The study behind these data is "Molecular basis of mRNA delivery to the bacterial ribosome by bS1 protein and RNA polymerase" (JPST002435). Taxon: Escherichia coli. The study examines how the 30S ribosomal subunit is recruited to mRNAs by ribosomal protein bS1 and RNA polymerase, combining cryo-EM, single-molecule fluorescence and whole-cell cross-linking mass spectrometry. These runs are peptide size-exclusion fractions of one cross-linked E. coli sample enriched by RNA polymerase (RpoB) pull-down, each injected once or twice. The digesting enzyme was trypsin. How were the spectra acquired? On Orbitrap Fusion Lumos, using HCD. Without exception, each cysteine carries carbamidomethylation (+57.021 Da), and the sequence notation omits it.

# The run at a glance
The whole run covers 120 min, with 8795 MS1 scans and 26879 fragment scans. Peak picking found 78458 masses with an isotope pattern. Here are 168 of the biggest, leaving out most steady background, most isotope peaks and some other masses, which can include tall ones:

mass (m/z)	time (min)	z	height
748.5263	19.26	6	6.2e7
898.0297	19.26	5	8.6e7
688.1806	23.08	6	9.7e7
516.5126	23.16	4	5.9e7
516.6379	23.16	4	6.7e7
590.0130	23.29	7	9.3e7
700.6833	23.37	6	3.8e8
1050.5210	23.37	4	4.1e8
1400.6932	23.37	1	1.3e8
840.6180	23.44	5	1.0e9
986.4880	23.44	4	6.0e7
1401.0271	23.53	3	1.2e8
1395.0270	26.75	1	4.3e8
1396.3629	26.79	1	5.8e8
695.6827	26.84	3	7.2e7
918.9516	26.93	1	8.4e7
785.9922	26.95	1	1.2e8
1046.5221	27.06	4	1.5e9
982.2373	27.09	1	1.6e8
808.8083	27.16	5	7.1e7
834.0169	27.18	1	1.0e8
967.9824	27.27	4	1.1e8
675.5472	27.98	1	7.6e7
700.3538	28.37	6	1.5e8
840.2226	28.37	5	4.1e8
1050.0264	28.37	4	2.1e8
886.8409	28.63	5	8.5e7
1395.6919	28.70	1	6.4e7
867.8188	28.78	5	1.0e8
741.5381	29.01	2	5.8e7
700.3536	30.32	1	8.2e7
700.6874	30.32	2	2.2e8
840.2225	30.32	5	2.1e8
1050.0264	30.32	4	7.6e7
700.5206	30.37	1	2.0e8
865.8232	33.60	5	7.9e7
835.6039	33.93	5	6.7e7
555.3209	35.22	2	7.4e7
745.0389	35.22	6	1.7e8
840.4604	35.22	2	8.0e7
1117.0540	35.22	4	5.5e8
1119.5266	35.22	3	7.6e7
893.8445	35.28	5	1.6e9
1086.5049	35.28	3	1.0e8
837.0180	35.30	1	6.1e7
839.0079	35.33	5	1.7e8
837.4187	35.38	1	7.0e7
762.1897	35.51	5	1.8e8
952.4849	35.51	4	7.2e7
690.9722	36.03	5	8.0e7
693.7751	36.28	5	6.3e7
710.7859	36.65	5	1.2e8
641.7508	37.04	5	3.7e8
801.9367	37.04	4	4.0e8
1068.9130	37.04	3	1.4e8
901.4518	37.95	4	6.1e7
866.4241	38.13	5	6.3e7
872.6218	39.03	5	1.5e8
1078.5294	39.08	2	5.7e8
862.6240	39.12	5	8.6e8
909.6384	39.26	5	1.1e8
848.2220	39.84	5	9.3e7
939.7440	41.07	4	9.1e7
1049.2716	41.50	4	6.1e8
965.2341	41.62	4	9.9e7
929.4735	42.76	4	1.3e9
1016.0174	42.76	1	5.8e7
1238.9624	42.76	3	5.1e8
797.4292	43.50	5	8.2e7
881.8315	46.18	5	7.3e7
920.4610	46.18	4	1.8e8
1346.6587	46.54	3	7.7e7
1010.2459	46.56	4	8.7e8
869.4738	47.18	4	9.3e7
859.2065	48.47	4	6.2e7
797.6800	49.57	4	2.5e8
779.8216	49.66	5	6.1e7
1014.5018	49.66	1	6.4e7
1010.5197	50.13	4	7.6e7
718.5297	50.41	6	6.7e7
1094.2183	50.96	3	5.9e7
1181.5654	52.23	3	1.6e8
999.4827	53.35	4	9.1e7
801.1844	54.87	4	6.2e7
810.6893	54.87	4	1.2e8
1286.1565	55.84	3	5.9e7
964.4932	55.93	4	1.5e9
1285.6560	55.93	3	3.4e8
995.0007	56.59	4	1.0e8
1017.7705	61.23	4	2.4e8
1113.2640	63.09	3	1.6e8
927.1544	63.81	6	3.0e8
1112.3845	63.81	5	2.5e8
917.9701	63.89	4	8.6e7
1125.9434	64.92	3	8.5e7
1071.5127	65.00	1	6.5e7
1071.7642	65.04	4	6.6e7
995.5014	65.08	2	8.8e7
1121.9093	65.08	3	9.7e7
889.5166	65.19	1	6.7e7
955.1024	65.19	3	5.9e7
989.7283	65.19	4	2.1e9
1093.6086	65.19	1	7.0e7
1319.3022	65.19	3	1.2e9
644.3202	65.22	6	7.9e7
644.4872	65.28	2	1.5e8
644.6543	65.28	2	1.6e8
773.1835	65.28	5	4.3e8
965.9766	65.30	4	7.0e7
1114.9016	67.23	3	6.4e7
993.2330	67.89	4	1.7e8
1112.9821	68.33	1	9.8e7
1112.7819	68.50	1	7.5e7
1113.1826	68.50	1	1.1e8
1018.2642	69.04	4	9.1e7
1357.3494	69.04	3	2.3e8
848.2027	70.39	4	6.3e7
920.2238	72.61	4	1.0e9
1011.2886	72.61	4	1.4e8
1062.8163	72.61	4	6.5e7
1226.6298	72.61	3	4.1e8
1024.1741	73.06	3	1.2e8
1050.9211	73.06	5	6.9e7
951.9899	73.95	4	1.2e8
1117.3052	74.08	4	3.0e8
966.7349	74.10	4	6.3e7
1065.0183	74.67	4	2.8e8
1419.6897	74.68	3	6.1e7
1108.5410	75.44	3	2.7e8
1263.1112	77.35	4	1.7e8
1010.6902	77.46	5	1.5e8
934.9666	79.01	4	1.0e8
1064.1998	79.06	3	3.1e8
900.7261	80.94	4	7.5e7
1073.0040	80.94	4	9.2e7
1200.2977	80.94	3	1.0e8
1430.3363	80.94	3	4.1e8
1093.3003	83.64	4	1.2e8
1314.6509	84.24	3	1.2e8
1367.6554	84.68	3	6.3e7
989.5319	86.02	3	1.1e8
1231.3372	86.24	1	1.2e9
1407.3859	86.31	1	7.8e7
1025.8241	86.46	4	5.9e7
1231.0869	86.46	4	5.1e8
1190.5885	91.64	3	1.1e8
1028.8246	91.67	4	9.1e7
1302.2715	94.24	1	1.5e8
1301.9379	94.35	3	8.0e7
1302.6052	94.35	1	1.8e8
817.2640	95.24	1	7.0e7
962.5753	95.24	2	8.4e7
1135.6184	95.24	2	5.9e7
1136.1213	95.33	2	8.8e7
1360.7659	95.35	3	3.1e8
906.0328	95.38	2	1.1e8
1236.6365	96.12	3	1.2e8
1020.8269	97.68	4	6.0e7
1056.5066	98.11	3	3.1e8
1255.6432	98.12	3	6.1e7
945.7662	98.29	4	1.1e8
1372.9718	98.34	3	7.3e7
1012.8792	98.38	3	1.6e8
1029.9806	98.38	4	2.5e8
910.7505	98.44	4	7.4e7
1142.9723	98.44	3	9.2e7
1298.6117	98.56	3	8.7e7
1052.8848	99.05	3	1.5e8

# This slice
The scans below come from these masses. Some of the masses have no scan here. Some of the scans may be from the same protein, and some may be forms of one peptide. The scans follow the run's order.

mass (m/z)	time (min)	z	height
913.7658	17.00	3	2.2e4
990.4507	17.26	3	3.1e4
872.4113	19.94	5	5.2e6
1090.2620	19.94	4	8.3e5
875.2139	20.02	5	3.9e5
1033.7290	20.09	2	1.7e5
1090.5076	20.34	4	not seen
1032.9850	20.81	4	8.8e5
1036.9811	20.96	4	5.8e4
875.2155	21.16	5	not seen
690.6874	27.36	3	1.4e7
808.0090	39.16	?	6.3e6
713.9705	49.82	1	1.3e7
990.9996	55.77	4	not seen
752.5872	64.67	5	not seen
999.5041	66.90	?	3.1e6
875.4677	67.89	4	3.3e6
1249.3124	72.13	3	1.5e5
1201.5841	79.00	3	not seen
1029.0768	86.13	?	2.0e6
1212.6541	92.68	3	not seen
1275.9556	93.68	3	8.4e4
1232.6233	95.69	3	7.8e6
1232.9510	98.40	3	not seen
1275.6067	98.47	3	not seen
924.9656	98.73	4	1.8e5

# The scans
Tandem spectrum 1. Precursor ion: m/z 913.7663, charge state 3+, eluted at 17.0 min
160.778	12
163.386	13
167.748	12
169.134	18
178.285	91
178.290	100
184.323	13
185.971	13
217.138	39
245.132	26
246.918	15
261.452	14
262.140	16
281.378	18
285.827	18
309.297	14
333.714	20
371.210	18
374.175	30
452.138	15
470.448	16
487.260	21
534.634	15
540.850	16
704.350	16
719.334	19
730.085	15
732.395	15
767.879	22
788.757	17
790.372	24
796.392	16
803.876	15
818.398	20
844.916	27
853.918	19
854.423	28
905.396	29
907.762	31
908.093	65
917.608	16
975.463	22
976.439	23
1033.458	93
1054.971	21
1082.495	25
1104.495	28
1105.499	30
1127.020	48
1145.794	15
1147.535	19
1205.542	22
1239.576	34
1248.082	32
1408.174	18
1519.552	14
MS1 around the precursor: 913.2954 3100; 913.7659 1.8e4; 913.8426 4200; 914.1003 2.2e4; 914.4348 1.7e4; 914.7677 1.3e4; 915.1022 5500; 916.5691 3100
Marked peaks:
a2	217.14
b2	245.13
y2	262.14
b3	374.18
b4	487.26
y7	719.33
b13++	767.88
y8	790.37
b14++	818.40
b15-H2O++	844.92
b15++	853.92
b15++ iso1	854.42
y9	905.40
precursor-H2O+++	907.76
precursor-NH3+++	908.09
b18++	975.46
y10	976.44
y11	1033.46
y21-H2O++	1082.50
y12	1104.50
y12 iso1	1105.50
y22++	1127.02
y13	1205.54
b24++	1239.58
y24++	1248.08
Sequence: LMEIAQQQHAQQQTAGADASANNAKD
Posterior probability: 90%
Competing matches: none
Source protein: Chaperone protein DnaK (dnaK, P0A6Z0)

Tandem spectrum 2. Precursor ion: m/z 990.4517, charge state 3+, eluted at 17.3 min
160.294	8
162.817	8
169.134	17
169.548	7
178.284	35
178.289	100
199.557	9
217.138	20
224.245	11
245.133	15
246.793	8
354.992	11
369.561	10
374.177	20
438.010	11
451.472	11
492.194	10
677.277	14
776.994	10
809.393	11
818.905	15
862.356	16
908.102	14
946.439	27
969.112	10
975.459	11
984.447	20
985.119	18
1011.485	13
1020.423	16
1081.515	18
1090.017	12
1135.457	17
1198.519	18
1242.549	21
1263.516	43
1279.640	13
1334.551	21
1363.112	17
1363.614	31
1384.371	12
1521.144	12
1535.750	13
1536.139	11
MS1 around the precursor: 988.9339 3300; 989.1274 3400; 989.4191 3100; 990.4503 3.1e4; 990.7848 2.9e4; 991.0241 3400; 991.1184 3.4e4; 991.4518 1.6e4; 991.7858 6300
Relative to scan 1, the neutral mass is about 230.06 Da heavier. Shared peaks include that scan's b2, b3 and b18++. Shifted by that mass: that scan's y2 to 492.19 (y4 here), y8 to 1020.42 (y10 here), y9 to 1135.46 (y11 here), y11 to 1263.52 (y13 here), y12 to 1334.55 (y14 here).
Marked peaks:
a2	217.14
b2	245.13
b3	374.18
y4	492.19
y6	677.28
b14-H2O++	809.39
y8	862.36
b18++	975.46
precursor-H2O+++	984.45
y10	1020.42
b21-NH3++	1081.52
b21++	1090.02
y11	1135.46
y13	1263.52
y14	1334.55
y26++	1363.11
y26++ iso1	1363.61
Sequence: LMEIAQQQHAQQQTAGADASANNAKDDD
Posterior probability: 90%
Competing matches: none
Source protein: Chaperone protein DnaK (dnaK, P0A6Z0)

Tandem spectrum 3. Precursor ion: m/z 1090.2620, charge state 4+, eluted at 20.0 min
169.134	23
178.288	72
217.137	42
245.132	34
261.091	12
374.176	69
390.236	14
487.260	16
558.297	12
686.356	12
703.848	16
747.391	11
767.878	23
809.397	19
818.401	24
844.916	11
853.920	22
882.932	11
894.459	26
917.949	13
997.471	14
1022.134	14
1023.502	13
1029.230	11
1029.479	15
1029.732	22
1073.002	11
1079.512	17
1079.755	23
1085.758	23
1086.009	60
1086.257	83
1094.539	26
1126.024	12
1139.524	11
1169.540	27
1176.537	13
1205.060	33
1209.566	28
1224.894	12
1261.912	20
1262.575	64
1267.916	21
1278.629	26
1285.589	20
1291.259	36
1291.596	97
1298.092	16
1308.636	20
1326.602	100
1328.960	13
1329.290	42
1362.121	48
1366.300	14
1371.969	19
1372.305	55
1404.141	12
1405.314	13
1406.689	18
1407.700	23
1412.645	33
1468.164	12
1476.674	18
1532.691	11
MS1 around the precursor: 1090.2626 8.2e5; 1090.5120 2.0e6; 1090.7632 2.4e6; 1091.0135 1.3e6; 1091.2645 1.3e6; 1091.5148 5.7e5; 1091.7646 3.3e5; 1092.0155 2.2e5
Relative to scan 1, the neutral mass is about 1618.74 Da heavier. Shared peaks include scan 1's b2, b3, b4, b13++, b14++ and b15++.
Marked peaks:
a2	217.14
b2	245.13
internal ME	261.09
b3	374.18
y3	390.24
b4	487.26
b5	558.30
b6	686.36
b12++	703.85
y6	747.39
b13++	767.88
b14-H2O++	809.40
b14++	818.40
b15-H2O++	844.92
b15++	853.92
y7	894.46
b17++	917.95
y8	1023.50
y38++++	1029.23
y38++++ iso1	1029.48
y38++++ iso2	1029.73
precursor-H2O++++	1085.76
precursor-NH3++++	1086.01
precursor-NH3++++ iso1	1086.26
y9	1094.54
y20++	1126.02
y32+++	1139.52
y21++	1169.54
y22++	1205.06
y10	1209.57
y34+++	1224.89
y23++	1262.58
b11	1278.63
y36+++	1291.26
y36+++ iso1	1291.60
y24++	1298.09
y11	1308.64
y25++	1326.60
y37+++	1328.96
y37+++ iso1	1329.29
y26++	1362.12
b38+++	1366.30
y38+++	1371.97
y38+++ iso1	1372.31
y27-NH3++	1404.14
b12	1406.69
y12	1407.70
y27++	1412.65
y28-NH3++	1468.16
y28++	1476.67
Sequence: LMEIAQQQHAQQQTAGADASANNAKDDDVVDAEFEEVKDK
Posterior probability: 99%
Competing matches: none
Source protein: Chaperone protein DnaK (dnaK, P0A6Z0)

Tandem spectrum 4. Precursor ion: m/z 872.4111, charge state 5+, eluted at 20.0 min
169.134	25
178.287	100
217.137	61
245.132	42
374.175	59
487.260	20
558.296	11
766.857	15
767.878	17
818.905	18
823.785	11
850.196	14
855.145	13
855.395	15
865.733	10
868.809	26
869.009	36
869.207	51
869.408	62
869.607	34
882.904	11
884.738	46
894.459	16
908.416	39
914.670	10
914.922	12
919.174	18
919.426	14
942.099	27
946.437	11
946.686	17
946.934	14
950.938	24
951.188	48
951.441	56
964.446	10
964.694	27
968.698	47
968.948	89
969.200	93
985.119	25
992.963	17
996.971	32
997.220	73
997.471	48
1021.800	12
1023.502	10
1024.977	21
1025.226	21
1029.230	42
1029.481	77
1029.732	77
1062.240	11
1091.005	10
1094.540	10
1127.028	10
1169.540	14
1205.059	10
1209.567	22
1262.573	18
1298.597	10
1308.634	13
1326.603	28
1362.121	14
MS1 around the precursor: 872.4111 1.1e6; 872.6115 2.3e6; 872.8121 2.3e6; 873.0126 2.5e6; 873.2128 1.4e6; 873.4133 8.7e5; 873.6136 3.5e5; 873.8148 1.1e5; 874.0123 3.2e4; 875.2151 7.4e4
The same neutral mass as scan 3, at another charge and at about the same time. Shared peaks include scan 3's y9, y10, y11, y21++, y22++, y23++, y25++ and y26++.
Marked peaks:
a2	217.14
b2	245.13
b3	374.18
b4	487.26
b5	558.30
b13++	767.88
y24+++	865.73
precursor-H2O^5	868.81
precursor-NH3^5	869.01
precursor-NH3^5 iso1	869.21
precursor-NH3^5 iso2	869.41
precursor-NH3^5 iso3	869.61
y25+++	884.74
y7	894.46
y26+++	908.42
y27+++	942.10
y8	1023.50
y18-NH3++	1024.98
y9	1094.54
y21++	1169.54
y22++	1205.06
y10	1209.57
y23++	1262.57
y11	1308.63
y25++	1326.60
y26++	1362.12
Sequence: LMEIAQQQHAQQQTAGADASANNAKDDDVVDAEFEEVKDK
Posterior probability: 90%
Competing matches: none
Source protein: Chaperone protein DnaK (dnaK, P0A6Z0)

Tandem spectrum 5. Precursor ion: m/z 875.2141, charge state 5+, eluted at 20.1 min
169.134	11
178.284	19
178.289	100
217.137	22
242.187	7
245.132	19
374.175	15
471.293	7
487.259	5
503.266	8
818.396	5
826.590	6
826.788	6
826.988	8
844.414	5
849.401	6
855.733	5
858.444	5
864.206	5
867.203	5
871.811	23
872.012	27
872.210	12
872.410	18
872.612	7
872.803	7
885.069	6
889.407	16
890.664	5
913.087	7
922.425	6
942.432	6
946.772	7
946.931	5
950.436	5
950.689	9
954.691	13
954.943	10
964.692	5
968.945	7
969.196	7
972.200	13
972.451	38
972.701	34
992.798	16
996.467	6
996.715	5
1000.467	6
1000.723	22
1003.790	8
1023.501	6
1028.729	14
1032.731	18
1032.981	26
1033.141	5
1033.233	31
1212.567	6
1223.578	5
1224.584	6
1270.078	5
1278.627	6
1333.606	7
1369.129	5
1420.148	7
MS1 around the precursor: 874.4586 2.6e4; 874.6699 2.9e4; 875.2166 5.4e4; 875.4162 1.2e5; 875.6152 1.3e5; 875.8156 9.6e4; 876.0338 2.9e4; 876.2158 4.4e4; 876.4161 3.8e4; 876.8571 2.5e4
Marked peaks: nothing assigned
Sequence: no confident match

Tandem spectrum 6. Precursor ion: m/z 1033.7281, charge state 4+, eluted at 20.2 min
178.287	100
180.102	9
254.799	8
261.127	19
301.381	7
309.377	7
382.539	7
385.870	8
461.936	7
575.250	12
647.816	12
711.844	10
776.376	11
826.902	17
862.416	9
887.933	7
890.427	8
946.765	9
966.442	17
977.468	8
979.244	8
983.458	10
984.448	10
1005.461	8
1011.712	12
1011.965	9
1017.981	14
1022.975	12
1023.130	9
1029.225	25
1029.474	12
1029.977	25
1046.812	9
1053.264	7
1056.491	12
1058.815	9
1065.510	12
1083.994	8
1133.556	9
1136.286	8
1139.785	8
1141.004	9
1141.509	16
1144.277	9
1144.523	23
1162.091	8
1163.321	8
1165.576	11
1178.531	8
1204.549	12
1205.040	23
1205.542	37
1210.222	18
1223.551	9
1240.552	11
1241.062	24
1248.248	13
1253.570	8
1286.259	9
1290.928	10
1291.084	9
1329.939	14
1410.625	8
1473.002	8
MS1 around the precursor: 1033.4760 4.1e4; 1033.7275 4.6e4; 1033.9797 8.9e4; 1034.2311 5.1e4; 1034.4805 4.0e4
Marked peaks:
b2	261.13
b11++	647.82
b12++	711.84
b16++	890.43
y8	966.44
b18++	983.46
precursor-NH3++++	1029.23
precursor-NH3++++ iso1	1029.47
y9	1065.51
y21++	1141.00
y21++ iso1	1141.51
y23++	1205.04
y23++ iso1	1205.54
y34+++	1210.22
y24++	1240.55
y24++ iso1	1241.06
y36+++	1290.93
y25++	1291.08
y27-NH3++	1410.63
Sequence: LM[+15.9949]EIAQQQHAQQQTAGADASANNAKDDDVVDAEFEEVK isolated at M+1
Posterior probability: 45%
Competing matches: LM[+15.9949]EIAQQQHAQQQTAGADASANN[+0.9840]AKDDDVVDAEFEEVK [15%]; LM[+15.9949]EIAQQQHAQQQTAGADASAN[+0.9840]NAKDDDVVDAEFEEVK [15%]
Source protein: Chaperone protein DnaK (dnaK, P0A6Z0), if the peptide is right

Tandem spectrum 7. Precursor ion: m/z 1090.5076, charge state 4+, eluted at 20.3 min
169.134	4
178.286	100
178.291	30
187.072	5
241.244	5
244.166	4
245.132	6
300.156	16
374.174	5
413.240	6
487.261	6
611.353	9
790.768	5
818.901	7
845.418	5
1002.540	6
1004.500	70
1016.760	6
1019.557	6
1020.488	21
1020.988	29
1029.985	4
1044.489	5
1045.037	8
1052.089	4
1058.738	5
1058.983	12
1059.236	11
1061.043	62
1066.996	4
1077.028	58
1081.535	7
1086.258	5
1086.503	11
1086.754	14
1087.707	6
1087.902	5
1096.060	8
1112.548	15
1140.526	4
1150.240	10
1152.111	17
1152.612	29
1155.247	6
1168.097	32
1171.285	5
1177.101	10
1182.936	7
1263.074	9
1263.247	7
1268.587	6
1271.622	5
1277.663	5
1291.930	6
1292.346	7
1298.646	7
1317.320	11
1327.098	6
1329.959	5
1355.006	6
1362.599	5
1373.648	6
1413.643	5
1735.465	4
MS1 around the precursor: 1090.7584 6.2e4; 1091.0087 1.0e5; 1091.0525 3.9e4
Marked peaks:
b2	245.13
b3	374.17
b4	487.26
b15-NH3++	845.42
precursor-NH3++++	1086.26
precursor-NH3++++ iso1	1086.50
precursor-NH3++++ iso2	1086.75
y23++	1263.07
y25++	1327.10
y26++	1362.60
Sequence: LMEIAQQQHAQQQTAGADASANN[+0.9840]AKDDDVVDAEFEEVKDK
Posterior probability: 20%
Competing matches: LMEIAQQQHAQQQTAGADASAN[+0.9840]NAKDDDVVDAEFEEVKDK [20%]
The fragments leave the site open.
Source protein: Chaperone protein DnaK (dnaK, P0A6Z0), if the peptide is right

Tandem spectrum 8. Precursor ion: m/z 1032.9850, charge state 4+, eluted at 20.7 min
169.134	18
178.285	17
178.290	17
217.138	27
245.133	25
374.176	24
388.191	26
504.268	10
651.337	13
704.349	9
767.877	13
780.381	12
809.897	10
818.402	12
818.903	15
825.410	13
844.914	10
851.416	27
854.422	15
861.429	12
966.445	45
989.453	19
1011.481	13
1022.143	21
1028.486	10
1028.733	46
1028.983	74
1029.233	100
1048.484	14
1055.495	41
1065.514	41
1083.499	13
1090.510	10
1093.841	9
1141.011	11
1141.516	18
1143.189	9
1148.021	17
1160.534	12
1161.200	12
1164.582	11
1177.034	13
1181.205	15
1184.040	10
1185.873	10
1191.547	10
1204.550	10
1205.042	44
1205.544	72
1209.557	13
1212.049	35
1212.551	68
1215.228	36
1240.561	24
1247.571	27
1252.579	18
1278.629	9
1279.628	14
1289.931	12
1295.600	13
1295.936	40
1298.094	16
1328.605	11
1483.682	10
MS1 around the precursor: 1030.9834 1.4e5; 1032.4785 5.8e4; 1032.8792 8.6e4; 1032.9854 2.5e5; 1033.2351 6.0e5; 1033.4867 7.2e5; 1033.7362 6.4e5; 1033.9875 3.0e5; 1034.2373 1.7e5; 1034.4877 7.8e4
Marked peaks:
a2	217.14
b2	245.13
b3	374.18
y4	504.27
y5	651.34
b13++	767.88
y6	780.38
b14++	818.40
b14++ iso1	818.90
b15-H2O++	844.91
y7	851.42
y8	966.45
y18++	1011.48
b29+++	1022.14
precursor-H2O++++	1028.49
precursor-NH3++++	1028.73
precursor-NH3++++ iso1	1028.98
precursor-NH3++++ iso2	1029.23
y9-NH3	1048.48
y9	1065.51
y20++	1090.51
y21++	1148.02
y10	1164.58
y23++	1212.05
y23++ iso1	1212.55
y24++	1247.57
y35+++	1252.58
b11	1278.63
b11 iso1	1279.63
y36+++	1295.60
y36+++ iso1	1295.94
y25++	1298.09
Sequence: LMEIAQQQHAQQQTAGADASANNAKD[+14.0157]DDVVDAEFEEVK
Posterior probability: 10%
Competing matches: LMEIAQQQHAQQQTAGADASANNAKDD[+14.0157]DVVDAEFEEVK [10%]; LMEIAQQQHAQQQTAGAD[+14.0157]ASANNAKDDDVVDAEFEEVK [5%]; LMEIAQQQHAQQQTAGADASANNAKDDD[+14.0157]VVDAEFEEVK [5%]
The fragments leave the site open.
Source protein: Chaperone protein DnaK (dnaK, P0A6Z0), if the peptide is right

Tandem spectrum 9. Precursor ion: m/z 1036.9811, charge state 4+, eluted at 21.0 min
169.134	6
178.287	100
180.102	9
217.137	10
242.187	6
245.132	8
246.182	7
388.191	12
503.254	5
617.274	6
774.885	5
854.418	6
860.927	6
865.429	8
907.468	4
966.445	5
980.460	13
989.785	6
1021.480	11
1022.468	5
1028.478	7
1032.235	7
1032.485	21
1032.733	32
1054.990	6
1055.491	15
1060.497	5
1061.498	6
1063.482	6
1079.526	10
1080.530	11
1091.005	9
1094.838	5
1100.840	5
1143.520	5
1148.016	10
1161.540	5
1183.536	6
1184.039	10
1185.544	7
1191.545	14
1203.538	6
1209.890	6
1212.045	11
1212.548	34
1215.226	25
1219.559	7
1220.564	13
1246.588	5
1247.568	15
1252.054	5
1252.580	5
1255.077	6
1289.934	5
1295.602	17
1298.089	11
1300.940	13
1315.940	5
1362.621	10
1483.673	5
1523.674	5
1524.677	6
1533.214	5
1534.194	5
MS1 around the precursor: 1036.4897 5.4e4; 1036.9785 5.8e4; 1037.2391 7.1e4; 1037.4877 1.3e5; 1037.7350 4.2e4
Marked peaks:
y2	246.18
b4	503.25
y7	865.43
y8	980.46
b28+++	989.79
precursor-H2O++++	1032.49
precursor-NH3++++	1032.73
y19++	1054.99
y19++ iso1	1055.49
y9	1079.53
y9 iso1	1080.53
y21++	1148.02
y22++	1183.54
y22++ iso1	1184.04
b23-NH3++	1203.54
b34+++	1209.89
b23++	1212.05
b24++	1247.57
y35+++	1252.58
y36+++	1295.60
y25++	1298.09
y13	1523.67
b29-H2O++	1524.68
Sequence: LM[+15.9949]EIAQQQHAQQQTAGADASANNAKDDDVVDAEFE[+14.0157]EVK
Posterior probability: 10%
Competing matches: LM[+15.9949]EIAQQQHAQQQTAGADASANNAKDDDVVDAE[+14.0157]FEEVK [10%]; LM[+15.9949]EIAQQQHAQQQTAGADASANNAKDDDVVDAEFEE[+14.0157]VK [10%]
The fragments leave the site open.
Source protein: Chaperone protein DnaK (dnaK, P0A6Z0), if the peptide is right

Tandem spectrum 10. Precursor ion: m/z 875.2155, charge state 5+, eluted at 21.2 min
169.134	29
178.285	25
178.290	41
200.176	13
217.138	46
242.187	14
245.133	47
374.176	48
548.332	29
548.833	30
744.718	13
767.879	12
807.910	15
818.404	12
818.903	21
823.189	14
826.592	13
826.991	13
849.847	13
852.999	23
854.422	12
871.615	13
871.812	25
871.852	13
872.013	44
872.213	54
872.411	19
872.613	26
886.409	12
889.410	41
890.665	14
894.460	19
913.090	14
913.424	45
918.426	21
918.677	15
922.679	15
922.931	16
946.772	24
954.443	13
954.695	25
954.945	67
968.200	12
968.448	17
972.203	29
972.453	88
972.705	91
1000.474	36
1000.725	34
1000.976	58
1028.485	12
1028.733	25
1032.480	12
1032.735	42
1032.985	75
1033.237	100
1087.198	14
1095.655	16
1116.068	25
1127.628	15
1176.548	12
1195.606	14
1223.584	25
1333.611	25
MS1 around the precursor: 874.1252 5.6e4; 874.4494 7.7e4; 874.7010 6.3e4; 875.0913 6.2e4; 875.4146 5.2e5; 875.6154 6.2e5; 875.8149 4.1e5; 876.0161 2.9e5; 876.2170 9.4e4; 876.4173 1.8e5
Marked peaks:
a2	217.14
b2	245.13
b3	374.18
b13++	767.88
b14++	818.40
b14++ iso1	818.90
precursor-H2O^5	871.62
precursor-NH3^5	871.81
precursor-NH3^5 iso1	872.01
precursor-NH3^5 iso2	872.21
precursor-NH3^5 iso3	872.41
y25+++	889.41
y7	894.46
y26+++	913.09
y27+++	946.77
y21++	1176.55
y10	1223.58
y25++	1333.61
Sequence: LMEIAQQQHAQQQTAGADASANNAKDDDVVDAE[+14.0157]FEEVKDK
Posterior probability: 25%
Competing matches: LMEIAQQQHAQQQTAGADASANNAKDDDVVD[+14.0157]AEFEEVKDK [10%]
The fragments leave the site open.
Source protein: Chaperone protein DnaK (dnaK, P0A6Z0), if the peptide is right

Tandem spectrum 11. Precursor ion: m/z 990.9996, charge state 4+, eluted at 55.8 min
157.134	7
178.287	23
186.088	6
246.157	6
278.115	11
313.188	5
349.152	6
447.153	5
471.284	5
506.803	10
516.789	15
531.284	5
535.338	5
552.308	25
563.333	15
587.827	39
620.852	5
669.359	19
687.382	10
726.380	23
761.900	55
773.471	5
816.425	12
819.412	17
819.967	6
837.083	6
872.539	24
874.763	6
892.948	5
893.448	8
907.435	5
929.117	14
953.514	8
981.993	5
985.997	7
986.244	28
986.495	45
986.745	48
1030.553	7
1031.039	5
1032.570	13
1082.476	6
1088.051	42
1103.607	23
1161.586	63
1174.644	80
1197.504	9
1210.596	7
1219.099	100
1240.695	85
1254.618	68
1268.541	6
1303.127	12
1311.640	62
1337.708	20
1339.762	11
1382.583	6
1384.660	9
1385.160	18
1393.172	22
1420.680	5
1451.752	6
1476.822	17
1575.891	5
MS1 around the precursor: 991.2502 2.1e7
Marked peaks:
y9++	516.79
y10++	552.31
y9	1032.57
y10	1103.61
y25-NH3++	1311.64
b26++	1385.16
Sequence: TIIEKFEAESGDVSFAIVLM[+15.9949]TPDDSGSALASESTRLR isolated at M+2
Posterior probability: 45%
Competing matches: none
Source protein: Uncharacterized protein YuaY (yuaY, Q9JMR6), if the peptide is right

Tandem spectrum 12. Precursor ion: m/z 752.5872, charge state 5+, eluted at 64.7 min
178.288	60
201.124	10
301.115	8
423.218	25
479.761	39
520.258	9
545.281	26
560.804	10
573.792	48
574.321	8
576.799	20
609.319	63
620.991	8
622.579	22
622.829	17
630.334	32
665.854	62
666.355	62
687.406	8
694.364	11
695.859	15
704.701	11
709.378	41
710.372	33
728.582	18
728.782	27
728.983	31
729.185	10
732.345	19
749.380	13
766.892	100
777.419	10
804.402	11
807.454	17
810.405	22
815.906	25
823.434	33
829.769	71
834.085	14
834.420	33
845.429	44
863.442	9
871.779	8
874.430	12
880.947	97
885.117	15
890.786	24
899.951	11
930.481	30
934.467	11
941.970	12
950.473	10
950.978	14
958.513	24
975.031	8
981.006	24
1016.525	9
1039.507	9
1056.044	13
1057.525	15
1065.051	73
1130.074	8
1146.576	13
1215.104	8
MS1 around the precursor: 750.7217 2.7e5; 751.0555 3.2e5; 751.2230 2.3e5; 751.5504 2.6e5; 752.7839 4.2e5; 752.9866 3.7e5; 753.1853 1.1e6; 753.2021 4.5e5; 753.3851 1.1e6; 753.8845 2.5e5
Marked peaks:
internal TV	201.12
internal GNE	301.12
b8++	423.22
b9++	479.76
b10++	545.28
b11++	573.79
y10++	609.32
b12++	630.33
b13++	665.85
b13++ iso1	666.36
b14++	694.36
y12++	709.38
y19+++	710.37
b7	732.35
y13++	766.89
b24+++	810.41
b16++	815.91
y14++	823.43
y23+++	834.09
y23+++ iso1	834.42
b8	845.43
y24+++	871.78
y15++	880.95
y25+++	890.79
b18++	899.95
y16++	930.48
y26+++	934.47
b19-NH3++	941.97
b19++	950.47
b19++ iso1	950.98
b9	958.51
y17++	981.01
y18++	1016.53
y19-H2O++	1056.04
b21++	1057.53
y19++	1065.05
b11	1146.58
b24++	1215.10
Sequence: GHHTDIAIIMGLAGNEPATVDIDSIPGFIRDVEER
Posterior probability: 99%
Competing matches: none
Source protein: L-serine dehydratase 1 (sdaA, P16095)

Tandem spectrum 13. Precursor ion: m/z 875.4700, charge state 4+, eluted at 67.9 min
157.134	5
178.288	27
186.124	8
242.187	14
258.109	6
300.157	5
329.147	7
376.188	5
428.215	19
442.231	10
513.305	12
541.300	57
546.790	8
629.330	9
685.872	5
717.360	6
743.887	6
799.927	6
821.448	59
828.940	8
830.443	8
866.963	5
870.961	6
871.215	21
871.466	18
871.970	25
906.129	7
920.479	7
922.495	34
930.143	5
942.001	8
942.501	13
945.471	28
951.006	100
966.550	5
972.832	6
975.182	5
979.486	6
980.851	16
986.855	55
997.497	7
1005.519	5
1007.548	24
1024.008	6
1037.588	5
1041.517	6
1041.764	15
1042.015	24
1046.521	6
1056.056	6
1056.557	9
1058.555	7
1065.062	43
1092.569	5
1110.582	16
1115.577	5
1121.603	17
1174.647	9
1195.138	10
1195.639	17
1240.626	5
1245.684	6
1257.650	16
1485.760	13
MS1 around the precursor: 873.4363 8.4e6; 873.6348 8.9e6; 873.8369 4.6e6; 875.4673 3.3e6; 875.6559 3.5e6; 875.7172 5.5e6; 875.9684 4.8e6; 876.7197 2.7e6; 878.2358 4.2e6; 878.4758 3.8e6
Marked peaks:
internal EQ	258.11
b3	300.16
internal AEQ	329.15
internal FID	376.19
b4	428.22
internal AEQI	442.23
a5	513.31
b5	541.30
y15++	821.45
precursor-H2O++++	870.96
precursor-NH3++++	871.22
precursor-NH3++++ iso1	871.47
y16++	871.97
y17++	922.50
y18-H2O++	942.00
y18-H2O++ iso1	942.50
y18++	951.01
y8	966.55
b10-H2O	979.49
y28+++	986.86
b10	997.50
y19++	1007.55
y9	1037.59
y20-H2O++	1056.06
y20-NH3++	1056.56
y20++	1065.06
b11-H2O	1092.57
b11	1110.58
y21++	1121.60
y10	1174.65
y22++	1195.14
y22++ iso1	1195.64
b12-NH3	1240.63
y11	1245.68
b12	1257.65
b14	1485.76
Sequence: VAEQIPNGSTLFIDIGTTPEAVAHALLNHSNLR
Posterior probability: 99%
Competing matches: none
Source protein: Glycerol-3-phosphate regulon repressor (glpR, P0ACL0)

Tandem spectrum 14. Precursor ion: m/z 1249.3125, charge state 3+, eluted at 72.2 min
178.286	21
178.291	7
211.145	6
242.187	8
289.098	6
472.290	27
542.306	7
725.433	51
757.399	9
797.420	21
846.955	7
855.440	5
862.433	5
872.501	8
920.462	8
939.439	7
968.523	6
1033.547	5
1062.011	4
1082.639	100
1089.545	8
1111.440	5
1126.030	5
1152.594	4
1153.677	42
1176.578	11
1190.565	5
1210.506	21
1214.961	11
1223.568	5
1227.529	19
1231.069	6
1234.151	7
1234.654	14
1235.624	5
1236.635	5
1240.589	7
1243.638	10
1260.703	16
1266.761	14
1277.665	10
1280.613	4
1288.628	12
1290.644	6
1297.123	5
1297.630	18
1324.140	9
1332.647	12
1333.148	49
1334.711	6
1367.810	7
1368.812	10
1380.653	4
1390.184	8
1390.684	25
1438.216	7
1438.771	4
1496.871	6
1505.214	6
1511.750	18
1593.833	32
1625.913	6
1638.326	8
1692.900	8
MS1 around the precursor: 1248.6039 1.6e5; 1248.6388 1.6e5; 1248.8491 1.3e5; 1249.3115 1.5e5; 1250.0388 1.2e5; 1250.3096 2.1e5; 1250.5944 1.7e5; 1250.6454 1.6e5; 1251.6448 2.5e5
Marked peaks:
internal PL	211.15
b2	289.10
y4	472.29
y7	725.43
y8	872.50
y10	1082.64
b10-NH3	1111.44
b21++	1126.03
y11	1153.68
b11-NH3	1210.51
b11	1227.53
b23++	1240.59
precursor-NH3+++	1243.64
y12	1266.76
b24++	1297.12
b25-NH3++	1324.14
b25++	1332.65
y13	1367.81
y13 iso1	1368.81
Sequence: QCPSCGSTHLVPVGLGTEQLEQTLAPLFPGVPISR
Posterior probability: 90%
Competing matches: none
Source protein: Replication restart protein PriA (priA, P17888)

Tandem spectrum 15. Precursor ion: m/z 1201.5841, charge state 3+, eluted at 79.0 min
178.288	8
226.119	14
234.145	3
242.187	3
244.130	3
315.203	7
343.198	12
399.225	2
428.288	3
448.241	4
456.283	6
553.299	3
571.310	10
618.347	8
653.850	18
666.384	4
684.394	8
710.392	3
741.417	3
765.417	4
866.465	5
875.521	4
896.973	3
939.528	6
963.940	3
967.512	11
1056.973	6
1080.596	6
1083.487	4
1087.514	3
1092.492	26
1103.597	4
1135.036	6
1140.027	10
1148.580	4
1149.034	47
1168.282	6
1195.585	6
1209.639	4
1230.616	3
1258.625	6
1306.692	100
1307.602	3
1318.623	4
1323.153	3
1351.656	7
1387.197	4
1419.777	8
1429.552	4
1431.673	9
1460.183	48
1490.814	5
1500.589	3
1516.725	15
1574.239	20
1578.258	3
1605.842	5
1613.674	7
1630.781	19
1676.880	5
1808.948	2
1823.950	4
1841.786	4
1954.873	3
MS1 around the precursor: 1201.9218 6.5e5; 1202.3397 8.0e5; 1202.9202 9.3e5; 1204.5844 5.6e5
Marked peaks:
b3-H2O	226.12
y2	234.15
b3	244.13
y3-H2O	315.20
b4	343.20
internal AVLD	399.23
a5	428.29
y4	448.24
b5	456.28
b6-H2O	553.30
b6	571.31
y6	618.35
y12++	653.85
b7-H2O	666.38
b7	684.39
y13++	710.39
b8	741.42
y7	765.42
y8	866.47
b18++	963.94
y9	967.51
b20++	1056.97
y10	1080.60
b21-H2O++	1083.49
b11	1087.51
b21++	1092.49
b22-H2O++	1140.03
y21++	1148.58
b22++	1149.03
precursor-H2O+++	1195.59
y11	1209.64
y23++	1258.63
y12	1306.69
b13	1307.60
b25++	1318.62
y24++	1323.15
y25++	1351.66
y13	1419.78
y26++	1431.67
y27++	1460.18
y14	1490.81
y28++	1516.73
y29++	1574.24
b30++	1578.26
y15	1605.84
y30++	1630.78
y16	1676.88
y17	1823.95
Sequence: ATAVLDIGCGEGYYTHAFADALPEITTFGLDVSK
Posterior probability: 99%
Competing matches: none
Source protein: 23S rRNA (guanine(745)-N(1))-methyltransferase (rlmA, P36999)

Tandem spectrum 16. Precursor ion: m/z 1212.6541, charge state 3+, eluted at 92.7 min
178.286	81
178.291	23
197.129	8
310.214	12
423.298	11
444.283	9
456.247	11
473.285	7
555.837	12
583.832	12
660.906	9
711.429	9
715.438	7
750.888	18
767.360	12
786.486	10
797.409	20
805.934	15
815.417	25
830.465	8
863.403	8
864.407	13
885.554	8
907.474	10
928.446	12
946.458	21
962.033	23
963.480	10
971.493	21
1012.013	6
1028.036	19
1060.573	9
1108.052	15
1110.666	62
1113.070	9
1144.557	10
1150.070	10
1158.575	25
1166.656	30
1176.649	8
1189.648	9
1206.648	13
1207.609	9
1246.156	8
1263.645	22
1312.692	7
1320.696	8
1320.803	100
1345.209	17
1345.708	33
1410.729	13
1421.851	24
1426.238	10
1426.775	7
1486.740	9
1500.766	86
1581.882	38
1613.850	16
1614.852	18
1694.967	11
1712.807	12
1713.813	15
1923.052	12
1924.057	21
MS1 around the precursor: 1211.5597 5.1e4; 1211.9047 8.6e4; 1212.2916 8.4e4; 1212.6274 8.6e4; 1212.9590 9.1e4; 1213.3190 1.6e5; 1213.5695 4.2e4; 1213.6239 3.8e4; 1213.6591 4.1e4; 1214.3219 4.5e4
Marked peaks:
b4	456.25
y4	473.29
y11++	555.84
y13++	660.91
y14++	711.43
y7	786.49
b15++	805.93
y8	885.55
b18++	971.49
b19++	1028.04
b20++	1108.05
y11	1110.67
b21-NH3++	1150.07
b21++	1158.58
precursor-H2O+++	1206.65
b23++	1263.65
b12	1312.69
y13	1320.80
y14	1421.85
y15	1581.88
y16	1694.97
Sequence: LNVEPGKLNEAFINAMAEICTPLPGAVSLLNAIR
Posterior probability: 90%
Competing matches: none
Source protein: Pyrimidine 5'-nucleotidase YjjG (yjjG, P0A8Y2)

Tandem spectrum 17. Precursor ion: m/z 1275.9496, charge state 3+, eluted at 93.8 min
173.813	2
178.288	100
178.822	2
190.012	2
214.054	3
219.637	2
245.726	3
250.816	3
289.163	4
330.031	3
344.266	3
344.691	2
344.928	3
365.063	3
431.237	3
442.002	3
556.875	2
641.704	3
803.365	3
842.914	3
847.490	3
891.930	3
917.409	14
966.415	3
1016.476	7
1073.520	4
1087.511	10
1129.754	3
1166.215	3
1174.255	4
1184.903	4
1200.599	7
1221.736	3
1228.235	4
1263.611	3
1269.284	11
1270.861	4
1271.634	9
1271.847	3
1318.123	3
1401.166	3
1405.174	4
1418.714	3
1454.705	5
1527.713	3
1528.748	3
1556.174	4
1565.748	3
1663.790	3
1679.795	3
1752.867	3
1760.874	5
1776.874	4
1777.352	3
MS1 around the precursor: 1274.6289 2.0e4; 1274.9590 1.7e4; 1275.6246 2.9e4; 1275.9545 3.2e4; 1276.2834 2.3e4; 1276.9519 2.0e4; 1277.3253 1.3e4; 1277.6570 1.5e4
Marked peaks:
y3	289.16
b4	431.24
y8	803.37
y9	917.41
y10	1016.48
b19++	1073.52
y11	1087.51
y12	1200.60
y13	1271.63
y24++	1318.12
b25++	1405.17
y14	1418.71
b26++	1454.71
y15	1565.75
y16	1679.80
Sequence: MLVSSDKLSNDPMN[+0.9840]VIDWVNM[+15.9949]FALAVNEENAAGGR isolated at M+1
Posterior probability: 25%
Competing matches: MLVSSDKLSNDPM[+15.9949]NVIDWVNMFALAVNEENAAGGR isolated at M+2 [20%]; M[+15.9949]LVSSDKLSNDPMNVIDWVNMFALAVNEENAAGGR isolated at M+2 [20%]; MLVSSDKLSNDPMNVIDWVNM[+15.9949]FALAVNEENAAGGR isolated at M+2 [10%]
Source protein: L-serine dehydratase 1 (sdaA, P16095), if the peptide is right

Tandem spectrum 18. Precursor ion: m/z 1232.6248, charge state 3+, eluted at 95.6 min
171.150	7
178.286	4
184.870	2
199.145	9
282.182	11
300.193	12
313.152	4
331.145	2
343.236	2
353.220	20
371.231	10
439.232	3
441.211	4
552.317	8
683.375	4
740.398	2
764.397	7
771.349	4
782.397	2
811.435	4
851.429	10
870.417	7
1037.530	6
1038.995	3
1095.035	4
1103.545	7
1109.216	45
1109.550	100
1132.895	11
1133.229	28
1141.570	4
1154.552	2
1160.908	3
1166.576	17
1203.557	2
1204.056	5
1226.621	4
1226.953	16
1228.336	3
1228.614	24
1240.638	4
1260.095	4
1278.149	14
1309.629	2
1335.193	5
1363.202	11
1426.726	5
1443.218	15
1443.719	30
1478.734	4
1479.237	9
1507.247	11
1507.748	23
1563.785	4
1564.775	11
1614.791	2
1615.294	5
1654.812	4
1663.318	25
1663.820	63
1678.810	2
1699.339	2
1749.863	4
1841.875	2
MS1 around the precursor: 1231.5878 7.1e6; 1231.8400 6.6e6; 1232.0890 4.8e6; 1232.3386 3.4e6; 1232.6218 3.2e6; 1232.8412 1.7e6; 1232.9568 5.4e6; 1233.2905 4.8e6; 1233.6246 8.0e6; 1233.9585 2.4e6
Marked peaks:
a2	171.15
b2	199.15
b3-H2O	282.18
b3	300.19
internal PTN	313.15
internal CGI	331.15
a4	343.24
b4-H2O	353.22
b4	371.23
y3	439.23
internal PTNGA	441.21
y4	552.32
b7	683.38
b8	740.40
y6	764.40
y13++	782.40
b9	811.44
y7	851.43
y9	1037.53
y18++	1095.04
y31+++	1132.90
y31+++ iso1	1133.23
b12	1141.57
y10	1166.58
precursor-H2O+++	1226.62
precursor-NH3+++	1226.95
y21++	1228.61
b13	1240.64
y22++	1278.15
y24++	1363.20
y12	1426.73
y25++	1443.22
y25++ iso1	1443.72
y26++	1478.73
y26++ iso1	1479.24
y27++	1507.25
y27++ iso1	1507.75
y13	1563.79
y29++	1614.79
y29++ iso1	1615.29
y30-NH3++	1654.81
y30++	1663.32
y30++ iso1	1663.82
y14	1678.81
y15	1841.88
Sequence: VVTAPTNGACGIVPAVLAYYDHFIESVSPDIYTR
Posterior probability: 99%
Competing matches: none
Source protein: L-serine dehydratase 1 (sdaA, P16095)

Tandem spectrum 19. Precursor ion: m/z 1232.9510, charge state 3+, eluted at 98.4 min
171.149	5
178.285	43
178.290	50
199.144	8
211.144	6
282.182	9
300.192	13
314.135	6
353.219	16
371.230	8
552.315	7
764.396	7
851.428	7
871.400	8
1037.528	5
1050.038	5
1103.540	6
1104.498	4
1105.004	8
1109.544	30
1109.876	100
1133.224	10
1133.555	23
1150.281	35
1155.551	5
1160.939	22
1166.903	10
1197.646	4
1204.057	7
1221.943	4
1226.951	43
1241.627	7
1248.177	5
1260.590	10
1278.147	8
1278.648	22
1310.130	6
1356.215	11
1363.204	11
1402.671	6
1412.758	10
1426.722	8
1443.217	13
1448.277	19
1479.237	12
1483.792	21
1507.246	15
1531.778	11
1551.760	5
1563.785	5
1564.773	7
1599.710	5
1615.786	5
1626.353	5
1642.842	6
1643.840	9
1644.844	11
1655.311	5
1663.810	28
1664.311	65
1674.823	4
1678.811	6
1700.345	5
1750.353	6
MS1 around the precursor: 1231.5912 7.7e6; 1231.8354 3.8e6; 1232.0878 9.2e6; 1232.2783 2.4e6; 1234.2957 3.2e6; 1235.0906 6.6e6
Relative to scan 18, this peptide measures about 0.98 Da heavier. The peaks in common include scan 18's y9, y12, y13, y14, y22++, y24++, y25++ and y27++. Moved by the same mass, divided by the ion's charge: scan 18's b13 to 1241.63, y30++ to 1663.81, y31+++ to 1133.22.
Marked peaks:
a2	171.15
b2	199.14
b3-H2O	282.18
b3	300.19
internal PTN[+0.9840]	314.14
b4-H2O	353.22
b4	371.23
y4	552.32
y6	764.40
y7	851.43
y9	1037.53
y31+++	1133.22
y31+++ iso1	1133.56
y32+++	1166.90
precursor-H2O+++	1226.95
b13	1241.63
y22++	1278.15
y22++ iso1	1278.65
y24++	1363.20
y12	1426.72
y25++	1443.22
y27++	1507.25
y13	1563.79
y28++	1564.77
y30-NH3++	1655.31
y30++	1663.81
y30++ iso1	1664.31
y14	1678.81
Sequence: VVTAPTN[+0.9840]GACGIVPAVLAYYDHFIESVSPDIYTR
Posterior probability: 90%
Competing matches: none
Source protein: L-serine dehydratase 1 (sdaA, P16095)

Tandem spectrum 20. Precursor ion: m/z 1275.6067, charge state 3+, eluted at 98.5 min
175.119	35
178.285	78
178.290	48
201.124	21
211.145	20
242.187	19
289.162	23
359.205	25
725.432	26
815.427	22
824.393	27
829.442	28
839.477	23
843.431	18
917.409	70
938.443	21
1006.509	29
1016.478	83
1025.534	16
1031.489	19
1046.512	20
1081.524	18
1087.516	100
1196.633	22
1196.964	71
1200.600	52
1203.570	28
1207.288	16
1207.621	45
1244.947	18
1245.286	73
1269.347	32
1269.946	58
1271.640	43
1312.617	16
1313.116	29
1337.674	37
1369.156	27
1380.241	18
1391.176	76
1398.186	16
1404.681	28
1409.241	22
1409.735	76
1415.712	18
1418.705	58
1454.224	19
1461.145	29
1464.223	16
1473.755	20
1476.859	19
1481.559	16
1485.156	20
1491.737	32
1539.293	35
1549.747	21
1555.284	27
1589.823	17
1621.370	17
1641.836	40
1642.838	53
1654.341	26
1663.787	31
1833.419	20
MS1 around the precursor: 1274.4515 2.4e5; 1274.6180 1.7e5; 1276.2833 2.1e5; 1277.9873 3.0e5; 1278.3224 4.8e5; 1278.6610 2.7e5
Marked peaks:
y1	175.12
y3	289.16
b15++	824.39
y9	917.41
b17++	938.44
y10	1016.48
b18++	1031.49
y11	1087.52
y12	1200.60
b21++	1203.57
y13	1271.64
b23++	1312.62
b23++ iso1	1313.12
b24++	1369.16
b25++	1404.68
y14	1418.71
b26++	1454.22
y15	1549.75
y16	1663.79
Sequence: MLVSSDKLSNDPM[+15.9949]NVIDWVNMFALAVNEENAAGGR isolated at M+1
Posterior probability: 60%
Competing matches: M[+15.9949]LVSSDKLSNDPMNVIDWVNMFALAVNEENAAGGR isolated at M+1 [30%]
The fragments leave the site open.
Source protein: L-serine dehydratase 1 (sdaA, P16095)

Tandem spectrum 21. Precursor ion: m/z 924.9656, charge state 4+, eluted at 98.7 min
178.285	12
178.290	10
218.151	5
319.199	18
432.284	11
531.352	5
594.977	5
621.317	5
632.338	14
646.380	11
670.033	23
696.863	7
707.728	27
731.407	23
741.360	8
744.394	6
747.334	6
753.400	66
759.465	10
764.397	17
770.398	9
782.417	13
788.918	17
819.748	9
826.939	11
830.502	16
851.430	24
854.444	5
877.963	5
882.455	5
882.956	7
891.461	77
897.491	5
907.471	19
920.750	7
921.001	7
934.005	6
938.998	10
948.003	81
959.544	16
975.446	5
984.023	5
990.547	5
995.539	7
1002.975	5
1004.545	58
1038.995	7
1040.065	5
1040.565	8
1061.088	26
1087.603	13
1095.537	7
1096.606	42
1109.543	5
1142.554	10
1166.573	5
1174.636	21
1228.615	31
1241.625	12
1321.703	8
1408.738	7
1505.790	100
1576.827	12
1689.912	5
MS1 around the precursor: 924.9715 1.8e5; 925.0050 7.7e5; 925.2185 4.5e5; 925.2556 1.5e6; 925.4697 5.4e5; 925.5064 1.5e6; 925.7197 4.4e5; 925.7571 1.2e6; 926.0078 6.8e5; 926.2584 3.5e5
Marked peaks:
y6	764.40
y7	851.43
y16++	1002.98
y30+++	1109.54
b12	1142.55
y10	1166.57
y21++	1228.62
b13	1241.63
Sequence: VVTAPTN[+0.9840]GACGIVPAVLAYYDHFIESVSPDIYTR
Posterior probability: 50%
Competing matches: none
Source protein: L-serine dehydratase 1 (sdaA, P16095), if the peptide is right

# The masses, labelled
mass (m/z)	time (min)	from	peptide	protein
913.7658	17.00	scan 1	LMEIAQQQHAQQQTAGADASANNAKD	dnaK
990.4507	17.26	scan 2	LMEIAQQQHAQQQTAGADASANNAKDDD	dnaK
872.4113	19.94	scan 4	LMEIAQQQHAQQQTAGADASANNAKDDDVVDAEFEEVKDK	dnaK
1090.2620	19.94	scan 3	LMEIAQQQHAQQQTAGADASANNAKDDDVVDAEFEEVKDK	dnaK
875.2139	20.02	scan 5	unknown	-
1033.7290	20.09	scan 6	LM[+15.9949]EIAQQQHAQQQTAGADASANNAKDDDVVDAEFEEVK isolated at M+1 (only a guess)	dnaK, if the peptide is right
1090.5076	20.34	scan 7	LMEIAQQQHAQQQTAGADASANN[+0.9840]AKDDDVVDAEFEEVKDK (only a guess)	dnaK, if the peptide is right
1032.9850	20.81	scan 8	LMEIAQQQHAQQQTAGADASANNAKD[+14.0157]DDVVDAEFEEVK (only a guess)	dnaK, if the peptide is right
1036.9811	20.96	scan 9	LM[+15.9949]EIAQQQHAQQQTAGADASANNAKDDDVVDAEFE[+14.0157]EVK (only a guess)	dnaK, if the peptide is right
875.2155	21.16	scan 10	LMEIAQQQHAQQQTAGADASANNAKDDDVVDAE[+14.0157]FEEVKDK (only a guess)	dnaK, if the peptide is right
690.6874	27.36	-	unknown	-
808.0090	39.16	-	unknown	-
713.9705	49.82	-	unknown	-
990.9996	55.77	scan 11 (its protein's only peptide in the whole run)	TIIEKFEAESGDVSFAIVLM[+15.9949]TPDDSGSALASESTRLR isolated at M+2 (only a guess)	yuaY, if the peptide is right (rests on one peptide)
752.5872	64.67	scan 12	GHHTDIAIIMGLAGNEPATVDIDSIPGFIRDVEER	sdaA
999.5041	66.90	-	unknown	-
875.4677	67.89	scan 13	VAEQIPNGSTLFIDIGTTPEAVAHALLNHSNLR	glpR
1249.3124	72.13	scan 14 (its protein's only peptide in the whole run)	QCPSCGSTHLVPVGLGTEQLEQTLAPLFPGVPISR	priA (rests on one peptide)
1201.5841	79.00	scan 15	ATAVLDIGCGEGYYTHAFADALPEITTFGLDVSK	rlmA
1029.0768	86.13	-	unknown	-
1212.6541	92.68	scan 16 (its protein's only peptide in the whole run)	LNVEPGKLNEAFINAMAEICTPLPGAVSLLNAIR	yjjG (rests on one peptide)
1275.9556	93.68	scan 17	MLVSSDKLSNDPMN[+0.9840]VIDWVNM[+15.9949]FALAVNEENAAGGR isolated at M+1 (only a guess)	sdaA, if the peptide is right
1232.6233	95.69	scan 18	VVTAPTNGACGIVPAVLAYYDHFIESVSPDIYTR	sdaA
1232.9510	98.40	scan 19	VVTAPTN[+0.9840]GACGIVPAVLAYYDHFIESVSPDIYTR	sdaA
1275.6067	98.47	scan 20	MLVSSDKLSNDPM[+15.9949]NVIDWVNMFALAVNEENAAGGR isolated at M+1 (site uncertain)	sdaA
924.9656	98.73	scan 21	VVTAPTN[+0.9840]GACGIVPAVLAYYDHFIESVSPDIYTR (only a guess)	sdaA, if the peptide is right

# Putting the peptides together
- Scans 1, 2, 3 and 4: 3 peptides of Chaperone protein DnaK (dnaK, P0A6Z0). These scans cover residues 598-637 of its 638 residues. Scans 6, 7, 8, 9 and 10 may belong here too.
- Scans 12, 18, 19 and 20: 3 peptides of L-serine dehydratase 1 (sdaA, P16095). These scans cover residues 59-93 and 246-314 of its 454 residues. Scans 17 and 21 may belong here too.